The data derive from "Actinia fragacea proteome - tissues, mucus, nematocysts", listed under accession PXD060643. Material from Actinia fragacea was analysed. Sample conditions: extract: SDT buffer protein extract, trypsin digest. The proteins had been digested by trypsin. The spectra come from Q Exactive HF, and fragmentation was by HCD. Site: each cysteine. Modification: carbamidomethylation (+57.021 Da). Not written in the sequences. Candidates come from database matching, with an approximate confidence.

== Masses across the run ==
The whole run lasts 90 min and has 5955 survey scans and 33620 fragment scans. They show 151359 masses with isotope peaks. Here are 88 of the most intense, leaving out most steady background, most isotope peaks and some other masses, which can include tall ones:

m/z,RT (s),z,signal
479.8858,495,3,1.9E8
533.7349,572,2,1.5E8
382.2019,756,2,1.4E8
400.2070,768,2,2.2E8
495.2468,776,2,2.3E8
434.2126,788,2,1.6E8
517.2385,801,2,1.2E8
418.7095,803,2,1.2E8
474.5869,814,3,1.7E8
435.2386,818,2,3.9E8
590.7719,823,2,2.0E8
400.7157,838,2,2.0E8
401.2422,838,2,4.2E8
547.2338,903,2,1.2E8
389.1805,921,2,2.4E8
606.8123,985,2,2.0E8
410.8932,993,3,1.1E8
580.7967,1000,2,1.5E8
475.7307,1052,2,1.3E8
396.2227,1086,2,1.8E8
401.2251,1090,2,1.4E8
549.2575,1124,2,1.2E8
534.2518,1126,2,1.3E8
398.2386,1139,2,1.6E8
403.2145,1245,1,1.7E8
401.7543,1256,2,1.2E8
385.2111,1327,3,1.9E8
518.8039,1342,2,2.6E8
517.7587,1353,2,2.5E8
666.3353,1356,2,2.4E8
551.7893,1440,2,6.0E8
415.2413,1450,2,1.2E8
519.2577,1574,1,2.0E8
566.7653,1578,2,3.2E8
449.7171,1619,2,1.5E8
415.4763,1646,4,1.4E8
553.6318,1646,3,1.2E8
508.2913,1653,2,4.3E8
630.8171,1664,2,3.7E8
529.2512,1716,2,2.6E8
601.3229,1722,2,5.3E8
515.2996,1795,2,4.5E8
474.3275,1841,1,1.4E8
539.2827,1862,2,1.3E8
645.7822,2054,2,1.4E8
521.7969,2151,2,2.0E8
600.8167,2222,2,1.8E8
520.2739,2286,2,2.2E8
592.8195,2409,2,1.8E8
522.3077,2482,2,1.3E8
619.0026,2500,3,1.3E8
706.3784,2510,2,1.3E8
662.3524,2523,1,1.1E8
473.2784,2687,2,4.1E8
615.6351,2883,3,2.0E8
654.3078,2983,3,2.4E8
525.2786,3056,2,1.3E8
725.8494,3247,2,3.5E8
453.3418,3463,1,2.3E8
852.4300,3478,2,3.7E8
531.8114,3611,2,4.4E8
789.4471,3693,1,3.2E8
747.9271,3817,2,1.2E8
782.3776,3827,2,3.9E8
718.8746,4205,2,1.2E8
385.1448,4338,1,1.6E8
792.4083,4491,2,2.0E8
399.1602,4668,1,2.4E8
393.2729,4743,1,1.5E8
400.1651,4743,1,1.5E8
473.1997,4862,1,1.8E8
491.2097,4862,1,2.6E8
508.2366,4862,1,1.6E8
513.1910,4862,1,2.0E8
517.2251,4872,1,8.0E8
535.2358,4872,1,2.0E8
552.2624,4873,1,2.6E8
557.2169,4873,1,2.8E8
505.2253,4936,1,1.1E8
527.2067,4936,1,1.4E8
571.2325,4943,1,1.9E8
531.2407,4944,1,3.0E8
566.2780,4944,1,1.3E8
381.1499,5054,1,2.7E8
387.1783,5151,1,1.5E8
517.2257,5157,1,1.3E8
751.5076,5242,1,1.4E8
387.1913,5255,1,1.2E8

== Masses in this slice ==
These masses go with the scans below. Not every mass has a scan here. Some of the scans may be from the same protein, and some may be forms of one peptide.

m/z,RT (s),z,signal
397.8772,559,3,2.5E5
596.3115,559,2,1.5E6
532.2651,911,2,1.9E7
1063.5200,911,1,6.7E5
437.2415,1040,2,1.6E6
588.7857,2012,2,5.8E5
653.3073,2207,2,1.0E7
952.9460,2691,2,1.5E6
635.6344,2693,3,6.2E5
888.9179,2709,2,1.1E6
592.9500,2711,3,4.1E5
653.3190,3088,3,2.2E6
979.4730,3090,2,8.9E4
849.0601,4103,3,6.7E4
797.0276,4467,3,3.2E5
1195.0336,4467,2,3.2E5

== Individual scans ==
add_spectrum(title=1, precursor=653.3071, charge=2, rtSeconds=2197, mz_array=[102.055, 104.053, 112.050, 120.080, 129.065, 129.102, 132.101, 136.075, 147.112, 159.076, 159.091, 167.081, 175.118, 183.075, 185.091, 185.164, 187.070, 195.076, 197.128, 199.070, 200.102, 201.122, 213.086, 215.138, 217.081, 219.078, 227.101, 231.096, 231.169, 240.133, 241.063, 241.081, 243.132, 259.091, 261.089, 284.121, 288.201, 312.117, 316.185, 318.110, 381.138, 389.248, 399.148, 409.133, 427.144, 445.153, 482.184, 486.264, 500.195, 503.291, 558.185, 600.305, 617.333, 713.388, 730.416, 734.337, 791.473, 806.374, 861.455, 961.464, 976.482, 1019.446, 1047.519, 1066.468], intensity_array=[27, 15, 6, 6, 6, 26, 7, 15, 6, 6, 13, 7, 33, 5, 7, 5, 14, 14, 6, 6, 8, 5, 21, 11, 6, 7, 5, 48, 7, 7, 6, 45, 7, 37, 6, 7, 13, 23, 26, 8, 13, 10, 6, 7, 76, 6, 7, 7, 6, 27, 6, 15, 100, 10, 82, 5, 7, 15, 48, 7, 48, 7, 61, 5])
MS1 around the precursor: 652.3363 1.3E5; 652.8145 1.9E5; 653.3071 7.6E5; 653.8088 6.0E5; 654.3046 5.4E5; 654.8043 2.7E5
Ions assigned:
102.055 a1
104.053 imm. M
159.076 int(AD-CO)
175.118 y1
187.070 int(AD)
197.128 int(TL-H2O)
215.138 int(TL)
231.096 a2
241.081 b2-H2O
259.091 b2
288.201 y2
312.117 b3-H2O
318.110 int(ADM)
389.248 y3
427.144 b4-H2O
445.153 b4
486.264 y4-NH3
503.291 y4
558.185 b5-H2O
600.305 y5-NH3
617.333 y5
713.388 y6-NH3
730.416 y6
861.455 y7
976.482 y8
1047.519 y9
Best match: EEADMLNNTLR
Certainty: 99%
Alternatives: none close

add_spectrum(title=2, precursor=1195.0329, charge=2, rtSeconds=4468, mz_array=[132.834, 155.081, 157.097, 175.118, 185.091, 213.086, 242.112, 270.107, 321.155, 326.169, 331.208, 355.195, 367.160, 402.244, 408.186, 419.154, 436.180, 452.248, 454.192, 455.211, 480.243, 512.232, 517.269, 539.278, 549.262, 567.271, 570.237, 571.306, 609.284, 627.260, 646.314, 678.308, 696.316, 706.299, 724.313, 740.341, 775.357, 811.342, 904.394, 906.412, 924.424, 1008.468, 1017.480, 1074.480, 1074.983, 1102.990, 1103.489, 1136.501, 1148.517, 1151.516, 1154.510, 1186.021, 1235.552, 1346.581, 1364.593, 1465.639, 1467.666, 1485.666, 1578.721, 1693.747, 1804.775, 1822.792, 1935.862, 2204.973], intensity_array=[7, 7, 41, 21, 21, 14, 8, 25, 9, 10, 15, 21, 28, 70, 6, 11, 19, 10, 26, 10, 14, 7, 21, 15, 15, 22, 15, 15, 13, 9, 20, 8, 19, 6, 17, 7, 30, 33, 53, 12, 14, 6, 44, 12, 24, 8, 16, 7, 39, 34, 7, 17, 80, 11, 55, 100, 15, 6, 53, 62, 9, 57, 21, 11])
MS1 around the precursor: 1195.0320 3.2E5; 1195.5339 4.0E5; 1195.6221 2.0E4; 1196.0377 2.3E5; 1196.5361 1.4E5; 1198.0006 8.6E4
Ions assigned:
155.081 int(PG)
157.097 a2
175.118 y1
185.091 b2
213.086 int(PD)
242.112 b3
270.107 int(GPD)
321.155 b4-H2O
326.169 int(PDI)
331.208 y3
367.160 int(PGPD)
402.244 y4
436.180 b5-H2O
454.192 b5
455.211 int(PDIE)
480.243 int(PGPDI)
517.269 y5
539.278 a6
549.262 b6-H2O
567.271 b6
570.237 int(PDIED)
609.284 int(PGPDIE)
646.314 y6
678.308 b7-H2O
696.316 b7
724.313 y13-H2O++
775.357 y7
811.342 b8
904.394 y8
906.412 b9-H2O
924.424 b9
1017.480 y9
1074.480 y19++
1074.983 y19++ M+1
1102.990 y20++
1103.489 y20++ M+1
1136.501 b11-H2O
1148.517 y10
1151.516 y21++
1154.510 b11
1186.021 parent-H2O++
1235.552 y11
1346.581 y12-H2O
1364.593 y12
1465.639 y13
1467.666 b14-H2O
1485.666 b14
1578.721 y14
1693.747 y15
1804.775 y16-H2O
1822.792 y16
1935.862 y17
2204.973 y20
Best match: SPGPDIEDLTESMIEEEDAGVR
Certainty: 99%
Alternatives: none close

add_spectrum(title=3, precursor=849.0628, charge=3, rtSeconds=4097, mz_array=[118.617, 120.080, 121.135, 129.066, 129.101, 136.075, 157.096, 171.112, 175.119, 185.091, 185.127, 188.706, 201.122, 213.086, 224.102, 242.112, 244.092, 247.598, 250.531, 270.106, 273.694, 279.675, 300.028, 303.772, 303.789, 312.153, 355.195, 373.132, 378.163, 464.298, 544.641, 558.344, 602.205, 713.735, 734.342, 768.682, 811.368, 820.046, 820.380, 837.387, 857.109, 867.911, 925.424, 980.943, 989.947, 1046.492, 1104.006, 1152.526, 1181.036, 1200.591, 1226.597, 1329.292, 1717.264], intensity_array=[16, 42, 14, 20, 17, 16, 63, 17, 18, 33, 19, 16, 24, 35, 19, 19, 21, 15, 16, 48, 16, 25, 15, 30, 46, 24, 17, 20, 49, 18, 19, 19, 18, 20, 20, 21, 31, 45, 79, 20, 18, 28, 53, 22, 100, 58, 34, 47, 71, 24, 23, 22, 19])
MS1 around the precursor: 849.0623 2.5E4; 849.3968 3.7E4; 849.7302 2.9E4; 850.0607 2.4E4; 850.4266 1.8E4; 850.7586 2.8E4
Compared with scan 2, the neutral mass is about 156.12 Da heavier. Shared peaks include that scan's b2, b3 and y1. Shifted by that mass, divided by the ion's charge: that scan's y19++ to 1152.526 (y20++ here), y20++ to 1181.036 (y21++ here).
Ions assigned:
129.066 int(AG)
157.096 a2
175.119 y1
185.091 b2
213.086 int(PD)
224.102 b3-H2O
242.112 b3
244.092 int(DAG)
270.106 int(GPD)
279.675 y5++
373.132 int(EDAG)
558.344 y5
811.368 y14++
820.046 y22+++
820.380 y22+++ M+1
867.911 y15++
925.424 y16++
980.943 y17-H2O++
989.947 y17++
1046.492 y18++
1104.006 y19++
1152.526 y20++
1181.036 y21++
Best match: SPGPDIEDLTESMIEEEDAGVRR
Certainty: 90%
Alternatives: none close

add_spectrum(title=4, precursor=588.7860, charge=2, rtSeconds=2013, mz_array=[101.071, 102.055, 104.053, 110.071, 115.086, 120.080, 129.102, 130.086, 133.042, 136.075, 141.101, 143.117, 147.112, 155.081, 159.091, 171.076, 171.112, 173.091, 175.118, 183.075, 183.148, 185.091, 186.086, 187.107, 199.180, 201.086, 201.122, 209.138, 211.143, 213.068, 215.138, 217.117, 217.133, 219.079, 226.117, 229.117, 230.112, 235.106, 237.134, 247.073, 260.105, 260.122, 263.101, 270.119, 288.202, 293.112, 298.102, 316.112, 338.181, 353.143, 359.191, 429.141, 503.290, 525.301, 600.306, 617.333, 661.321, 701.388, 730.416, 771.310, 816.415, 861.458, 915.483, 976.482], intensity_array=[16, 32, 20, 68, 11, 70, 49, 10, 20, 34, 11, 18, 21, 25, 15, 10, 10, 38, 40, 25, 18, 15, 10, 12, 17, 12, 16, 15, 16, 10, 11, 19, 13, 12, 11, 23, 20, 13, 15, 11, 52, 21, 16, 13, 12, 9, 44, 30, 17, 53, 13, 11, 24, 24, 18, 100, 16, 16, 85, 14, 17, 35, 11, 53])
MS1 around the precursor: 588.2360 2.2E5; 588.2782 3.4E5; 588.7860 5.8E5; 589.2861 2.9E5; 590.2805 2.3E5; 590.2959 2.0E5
Relative to scan 1, the neutral mass is about 129.04 Da lighter. Shared peaks include that scan's y1, y2, y4, y5, y6, y7 and y8. Shifted by that mass: that scan's b4 to 316.112 (b3 here).
Ions assigned:
102.055 a1
104.053 imm. M
173.091 a2
175.118 y1
183.075 b2-H2O
201.086 b2
288.202 y2
298.102 b3-H2O
316.112 b3
429.141 b4-H2O
503.290 y4
600.306 y5-NH3
617.333 y5
730.416 y6
861.458 y7
976.482 y8
Best match: EADMLNNTLR
Certainty: 99%
Alternatives: none close

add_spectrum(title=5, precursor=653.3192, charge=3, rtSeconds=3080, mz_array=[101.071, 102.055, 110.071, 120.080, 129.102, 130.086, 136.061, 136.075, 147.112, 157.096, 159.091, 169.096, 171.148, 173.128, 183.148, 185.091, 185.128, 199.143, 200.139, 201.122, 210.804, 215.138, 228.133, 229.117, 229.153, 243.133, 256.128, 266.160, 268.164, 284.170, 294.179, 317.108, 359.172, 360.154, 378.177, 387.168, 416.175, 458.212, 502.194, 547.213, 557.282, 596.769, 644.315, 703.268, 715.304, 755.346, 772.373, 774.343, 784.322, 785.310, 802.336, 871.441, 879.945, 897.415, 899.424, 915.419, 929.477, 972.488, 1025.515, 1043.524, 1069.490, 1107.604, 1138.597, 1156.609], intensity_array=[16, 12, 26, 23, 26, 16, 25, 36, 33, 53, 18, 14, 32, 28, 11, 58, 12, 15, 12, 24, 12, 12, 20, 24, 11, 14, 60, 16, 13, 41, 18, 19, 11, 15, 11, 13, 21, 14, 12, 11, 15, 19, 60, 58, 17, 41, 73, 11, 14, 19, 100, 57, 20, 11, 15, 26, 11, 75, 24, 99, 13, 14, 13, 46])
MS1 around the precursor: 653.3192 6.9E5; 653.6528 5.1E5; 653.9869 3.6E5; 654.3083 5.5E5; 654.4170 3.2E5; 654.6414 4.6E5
Ions assigned:
101.071 imm. Q
110.071 imm. H
129.102 y1-H2O
130.086 y1-NH3
147.112 y1
157.096 a2
169.096 int(PA)
173.128 int(TV-CO)
185.091 b2
185.128 int(LA)
201.122 int(TV)
228.133 a3
256.128 b3
266.160 y2-H2O
284.170 y2
317.108 int(SDN)
359.172 a4
378.177 y6-NH3++
387.168 b4
416.175 int(SDNV)
502.194 int(PAMSD)
557.282 y4
644.315 y5
703.268 b7
755.346 y6-NH3
772.373 y6
774.343 a8
784.322 b8-H2O
785.310 b8-NH3
802.336 b8
871.441 y7
897.415 b9-H2O
915.419 b9
972.488 y8
1025.515 y9-H2O
1043.524 y9
1069.490 b11-H2O
1138.597 y10-H2O
1156.609 y10
Best match: SPAMSDNVLATVQSCIHK
Certainty: 95%
Alternatives: none close

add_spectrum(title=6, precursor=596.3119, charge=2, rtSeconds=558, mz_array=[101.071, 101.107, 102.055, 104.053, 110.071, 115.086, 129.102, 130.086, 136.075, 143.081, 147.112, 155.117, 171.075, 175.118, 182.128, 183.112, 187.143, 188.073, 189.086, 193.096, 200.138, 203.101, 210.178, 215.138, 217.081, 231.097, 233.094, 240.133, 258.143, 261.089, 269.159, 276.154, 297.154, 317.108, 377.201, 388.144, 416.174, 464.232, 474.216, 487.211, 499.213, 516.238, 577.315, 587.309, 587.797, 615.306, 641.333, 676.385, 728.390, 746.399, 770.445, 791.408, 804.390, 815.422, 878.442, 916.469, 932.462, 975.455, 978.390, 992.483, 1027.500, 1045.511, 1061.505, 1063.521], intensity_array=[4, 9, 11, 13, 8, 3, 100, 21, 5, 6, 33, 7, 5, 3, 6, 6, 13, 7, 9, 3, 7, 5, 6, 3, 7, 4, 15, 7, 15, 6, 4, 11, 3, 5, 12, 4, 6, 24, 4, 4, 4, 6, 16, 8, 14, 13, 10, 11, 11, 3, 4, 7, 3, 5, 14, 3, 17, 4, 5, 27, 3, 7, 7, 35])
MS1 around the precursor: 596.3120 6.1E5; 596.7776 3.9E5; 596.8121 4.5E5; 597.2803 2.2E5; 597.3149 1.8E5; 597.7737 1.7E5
Ions assigned:
101.107 a1
102.055 imm. E
129.102 y1-H2O
130.086 y1-NH3
147.112 y1
171.075 int(ST-H2O)
182.128 b2-H2O
183.112 b2-NH3
189.086 int(ST)
200.138 b2
203.101 int(TE-CO)
231.097 int(TE)
258.143 y2-H2O
276.154 y2
297.154 b3-NH3
317.108 int(NSD)
377.201 y3
388.144 int(ANSD)
416.174 int(NSDV)
464.232 y4
499.213 b5-NH3
516.238 b5
577.315 y5
587.309 parent-H2O++
587.797 parent-NH3++
615.306 b6
676.385 y6
728.390 b7
791.408 y7
815.422 b8
878.442 y8
916.469 b9
975.455 y9-NH3
992.483 y9
1027.500 b10-H2O
1045.511 b10
1063.521 y10
Best match: KANSDVLSTEK
Certainty: 99%
Alternatives: none close

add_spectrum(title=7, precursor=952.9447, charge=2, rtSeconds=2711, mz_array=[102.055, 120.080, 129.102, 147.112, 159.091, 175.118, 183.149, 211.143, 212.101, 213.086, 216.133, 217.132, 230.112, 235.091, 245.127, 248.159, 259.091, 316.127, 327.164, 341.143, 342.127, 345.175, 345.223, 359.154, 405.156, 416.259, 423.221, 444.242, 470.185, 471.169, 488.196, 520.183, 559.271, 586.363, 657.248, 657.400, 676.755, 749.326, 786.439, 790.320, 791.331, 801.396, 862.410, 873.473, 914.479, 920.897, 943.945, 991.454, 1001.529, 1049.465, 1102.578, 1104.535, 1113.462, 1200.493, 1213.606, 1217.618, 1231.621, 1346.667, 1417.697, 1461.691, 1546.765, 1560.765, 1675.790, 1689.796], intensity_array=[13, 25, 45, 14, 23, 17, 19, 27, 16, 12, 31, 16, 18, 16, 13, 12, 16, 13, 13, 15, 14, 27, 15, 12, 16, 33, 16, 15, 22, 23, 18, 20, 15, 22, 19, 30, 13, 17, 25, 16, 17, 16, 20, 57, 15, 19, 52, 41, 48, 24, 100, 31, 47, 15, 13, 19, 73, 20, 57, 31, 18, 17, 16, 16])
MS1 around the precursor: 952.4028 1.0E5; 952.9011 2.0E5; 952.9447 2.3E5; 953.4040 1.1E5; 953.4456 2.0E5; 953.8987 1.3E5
Ions assigned:
102.055 imm. E
159.091 imm. W
175.118 y1
212.101 b2-H2O
213.086 b2-NH3
230.112 b2
259.091 int(EE)
316.127 int(EW)
341.143 b3-H2O
342.127 b3-NH3
345.223 y3
359.154 b3
416.259 y4
470.185 b4-H2O
471.169 b4-NH3
488.196 b4
586.363 y6
657.248 b5-NH3
657.400 y7
786.439 y8
873.473 y9
943.945 parent-H2O++
1001.529 y10
1102.578 y11
1213.606 y12-H2O
1231.621 y12
1417.697 y13
1675.790 y15
Best match: QTEEWETQSEAGIAAVR
Certainty: 90%
Alternatives: none close
Looks chimeric with: LPFCDASPCSM[+15.9949]AQFEK/2 at m/z 952.40, with y1 147.112, b2 211.143, y3 423.221, b7 791.331, y9 1113.462, y10 1200.493

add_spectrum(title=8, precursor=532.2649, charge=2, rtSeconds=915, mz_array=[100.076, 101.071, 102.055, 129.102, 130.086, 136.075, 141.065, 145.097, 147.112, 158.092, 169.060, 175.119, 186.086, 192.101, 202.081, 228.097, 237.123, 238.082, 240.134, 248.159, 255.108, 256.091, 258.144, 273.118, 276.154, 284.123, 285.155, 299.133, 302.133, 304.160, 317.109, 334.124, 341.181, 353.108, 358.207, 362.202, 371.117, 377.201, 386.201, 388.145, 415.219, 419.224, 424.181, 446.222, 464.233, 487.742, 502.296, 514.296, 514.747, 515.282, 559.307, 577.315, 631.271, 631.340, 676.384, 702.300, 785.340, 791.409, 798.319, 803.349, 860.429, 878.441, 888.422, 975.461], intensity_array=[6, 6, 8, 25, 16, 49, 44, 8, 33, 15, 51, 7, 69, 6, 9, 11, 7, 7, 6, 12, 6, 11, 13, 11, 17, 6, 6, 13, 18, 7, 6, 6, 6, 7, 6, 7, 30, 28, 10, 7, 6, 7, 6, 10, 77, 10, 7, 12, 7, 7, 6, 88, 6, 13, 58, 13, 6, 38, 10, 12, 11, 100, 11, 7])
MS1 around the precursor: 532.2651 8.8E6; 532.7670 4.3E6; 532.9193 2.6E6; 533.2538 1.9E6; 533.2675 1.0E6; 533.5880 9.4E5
Against scan 6, the neutral mass is about 128.09 Da lighter. The peaks in common include scan 6's y1, y2, y3, y4, y5, y6, y7 and y8. Shifted by that mass: that scan's b5 to 388.145 (b4 here).
Ions assigned:
102.055 imm. E
129.102 y1-H2O
130.086 y1-NH3
147.112 y1
158.092 a2
169.060 b2-NH3
186.086 b2
202.081 int(NS)
255.108 b3-H2O
256.091 b3-NH3
258.144 y2-H2O
273.118 b3
276.154 y2
317.109 int(NSD)
371.117 b4-NH3
377.201 y3
388.145 b4
415.219 int(SDVL)
446.222 y4-H2O
464.233 y4
487.742 y9-H2O++
559.307 y5-H2O
577.315 y5
676.384 y6
791.409 y7
860.429 y8-H2O
878.441 y8
975.461 y9-NH3
Best match: ANSDVLSTEK
Certainty: 99%
Alternatives: none close
Looks chimeric with: ATEREDTYENQIK/3 at m/z 532.92, with b3 302.133, y4 502.296, y5 631.340, b6 702.300, b7 803.349

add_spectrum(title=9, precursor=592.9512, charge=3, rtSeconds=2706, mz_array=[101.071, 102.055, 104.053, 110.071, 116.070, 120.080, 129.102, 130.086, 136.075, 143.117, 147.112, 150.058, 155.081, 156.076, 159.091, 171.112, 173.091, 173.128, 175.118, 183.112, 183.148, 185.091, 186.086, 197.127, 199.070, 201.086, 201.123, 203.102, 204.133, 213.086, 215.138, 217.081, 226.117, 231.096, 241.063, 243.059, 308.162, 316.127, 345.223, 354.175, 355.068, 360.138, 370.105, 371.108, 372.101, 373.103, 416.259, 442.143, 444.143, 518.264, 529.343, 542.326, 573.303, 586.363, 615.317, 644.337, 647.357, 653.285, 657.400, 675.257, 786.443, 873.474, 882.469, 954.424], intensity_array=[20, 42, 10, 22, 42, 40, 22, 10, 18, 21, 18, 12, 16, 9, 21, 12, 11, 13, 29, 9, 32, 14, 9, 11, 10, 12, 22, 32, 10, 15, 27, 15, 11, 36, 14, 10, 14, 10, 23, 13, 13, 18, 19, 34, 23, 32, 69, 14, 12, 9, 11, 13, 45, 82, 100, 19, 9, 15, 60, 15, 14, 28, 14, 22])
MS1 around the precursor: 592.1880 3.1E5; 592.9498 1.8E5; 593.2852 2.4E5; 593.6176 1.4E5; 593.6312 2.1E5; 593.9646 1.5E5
Compared with scan 7, the neutral mass is about 128.04 Da lighter. Recurring here: that scan's y1, y3, y4, y6, y7, y8 and y9.
Ions assigned:
101.071 imm. Q
102.055 imm. E
159.091 imm. W
175.118 y1
203.102 a2
213.086 b2-H2O
231.096 b2
345.223 y3
360.138 b3
416.259 y4
529.343 y5
586.363 y6
657.400 y7
675.257 b5
786.443 y8
873.474 y9
Best match: TEEWETQSEAGIAAVR
Certainty: 99%
Alternatives: none close

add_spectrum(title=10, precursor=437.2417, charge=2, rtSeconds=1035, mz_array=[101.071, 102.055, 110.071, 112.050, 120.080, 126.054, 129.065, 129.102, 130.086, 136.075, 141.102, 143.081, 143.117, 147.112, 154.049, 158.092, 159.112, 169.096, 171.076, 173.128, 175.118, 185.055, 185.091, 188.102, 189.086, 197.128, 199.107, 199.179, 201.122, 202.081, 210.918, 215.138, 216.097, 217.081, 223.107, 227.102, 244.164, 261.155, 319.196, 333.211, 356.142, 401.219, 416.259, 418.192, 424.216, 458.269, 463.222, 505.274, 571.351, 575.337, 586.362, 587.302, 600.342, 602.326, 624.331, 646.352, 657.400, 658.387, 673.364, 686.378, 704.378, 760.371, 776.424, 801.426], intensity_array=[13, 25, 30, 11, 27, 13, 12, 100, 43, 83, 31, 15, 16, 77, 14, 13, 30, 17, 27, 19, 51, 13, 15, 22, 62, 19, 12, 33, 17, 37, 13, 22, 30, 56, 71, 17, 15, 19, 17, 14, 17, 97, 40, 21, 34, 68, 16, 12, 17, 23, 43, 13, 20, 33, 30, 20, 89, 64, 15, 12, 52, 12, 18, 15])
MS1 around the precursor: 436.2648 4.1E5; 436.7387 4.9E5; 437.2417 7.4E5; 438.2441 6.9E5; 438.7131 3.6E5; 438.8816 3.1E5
Relative to scan 9, the neutral mass is about 903.36 Da lighter. Shared peaks include that scan's y1, y4, y6 and y7.
Ions assigned:
102.055 imm. E
158.092 y1-NH3
175.118 y1
189.086 a2
217.081 b2
416.259 y4
586.362 y6
657.400 y7
Best match: SEAGIAAVR
Certainty: 98%
Alternatives: none close

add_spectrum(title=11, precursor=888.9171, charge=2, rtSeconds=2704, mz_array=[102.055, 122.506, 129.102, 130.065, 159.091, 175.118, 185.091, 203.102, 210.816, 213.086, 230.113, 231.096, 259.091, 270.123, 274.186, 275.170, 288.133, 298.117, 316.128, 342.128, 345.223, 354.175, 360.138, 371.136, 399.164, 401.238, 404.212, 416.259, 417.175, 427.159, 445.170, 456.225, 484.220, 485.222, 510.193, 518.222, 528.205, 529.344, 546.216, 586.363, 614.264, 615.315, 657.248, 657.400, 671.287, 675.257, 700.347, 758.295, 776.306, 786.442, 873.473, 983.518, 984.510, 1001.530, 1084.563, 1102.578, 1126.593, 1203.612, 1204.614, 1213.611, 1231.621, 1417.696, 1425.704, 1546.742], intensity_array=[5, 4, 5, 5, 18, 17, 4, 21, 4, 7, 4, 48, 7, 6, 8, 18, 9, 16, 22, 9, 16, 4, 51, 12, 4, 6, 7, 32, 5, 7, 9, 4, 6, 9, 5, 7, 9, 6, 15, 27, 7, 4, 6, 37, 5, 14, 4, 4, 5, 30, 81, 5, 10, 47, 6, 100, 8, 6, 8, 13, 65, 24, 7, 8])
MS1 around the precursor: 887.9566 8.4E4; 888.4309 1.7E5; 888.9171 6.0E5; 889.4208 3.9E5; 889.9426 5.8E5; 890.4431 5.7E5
The same neutral mass as scan 9, in a different charge state and at about the same time. Shared peaks include that scan's y1, y3, y4, y5, y6, y7, y8 and y9.
Ions assigned:
102.055 imm. E
159.091 imm. W
175.118 y1
203.102 a2
213.086 b2-H2O
230.113 int(TQ)
231.096 b2
259.091 int(EE)
274.186 y2
288.133 int(EW-CO)
298.117 int(EW-H2O)
316.128 int(EW)
342.128 b3-H2O
345.223 y3
360.138 b3
399.164 int(WET-H2O)
416.259 y4
417.175 int(WET)
427.159 int(EEW-H2O)
445.170 int(EEW)
518.222 a4
528.205 b4-H2O
529.344 y5
546.216 b4
586.363 y6
657.248 b5-H2O
657.400 y7
675.257 b5
700.347 y13-H2O++
758.295 b6-H2O
776.306 b6
786.442 y8
873.473 y9
983.518 y10-H2O
984.510 y10-NH3
1001.530 y10
1084.563 y11-H2O
1102.578 y11
1213.611 y12-H2O
1231.621 y12
1417.696 y13
1546.742 y14
Best match: TEEWETQSEAGIAAVR
Certainty: 99%
Alternatives: none close

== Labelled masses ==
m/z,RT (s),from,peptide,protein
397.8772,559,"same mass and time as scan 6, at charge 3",KANSDVLSTEK,Rootletin-like isoform X2 (A0A6P8HLA1)
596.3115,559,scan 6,KANSDVLSTEK,Rootletin-like isoform X2 (A0A6P8HLA1)
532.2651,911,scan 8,ANSDVLSTEK,Rootletin-like isoform X2 (A0A6P8HLA1)
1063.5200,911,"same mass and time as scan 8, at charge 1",ANSDVLSTEK,Rootletin-like isoform X2 (A0A6P8HLA1)
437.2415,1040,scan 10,SEAGIAAVR,Rootletin-like isoform X2 (A0A6P8HLA1)
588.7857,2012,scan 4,EADMLNNTLR,Rootletin-like isoform X2 (A0A6P8HLA1)
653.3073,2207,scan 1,EEADMLNNTLR,Rootletin-like isoform X2 (A0A6P8HLA1)
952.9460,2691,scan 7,QTEEWETQSEAGIAAVR,Rootletin-like isoform X2 (A0A6P8HLA1)
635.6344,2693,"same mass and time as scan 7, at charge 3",QTEEWETQSEAGIAAVR,Rootletin-like isoform X2 (A0A6P8HLA1)
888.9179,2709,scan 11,TEEWETQSEAGIAAVR,Rootletin-like isoform X2 (A0A6P8HLA1)
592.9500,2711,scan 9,TEEWETQSEAGIAAVR,Rootletin-like isoform X2 (A0A6P8HLA1)
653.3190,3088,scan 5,SPAMSDNVLATVQSCIHK,Rootletin-like isoform X2 (A0A6P8HLA1)
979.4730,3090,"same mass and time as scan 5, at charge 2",SPAMSDNVLATVQSCIHK,Rootletin-like isoform X2 (A0A6P8HLA1)
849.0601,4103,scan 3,SPGPDIEDLTESMIEEEDAGVRR,Rootletin-like isoform X2 (A0A6P8HLA1)
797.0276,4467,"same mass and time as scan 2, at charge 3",SPGPDIEDLTESMIEEEDAGVR,Rootletin-like isoform X2 (A0A6P8HLA1)
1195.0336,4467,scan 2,SPGPDIEDLTESMIEEEDAGVR,Rootletin-like isoform X2 (A0A6P8HLA1)

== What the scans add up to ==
- Scans 1, 2, 3, 4, 5, 6, 7, 8, 9, 10 and 11: 10 peptides of Rootletin-like isoform X2 (LOC116290534, A0A6P8HLA1, Actinia tenebrosa). These scans cover residues 454-481, 500-522, 542-559 and 624-634 of its 2150 residues.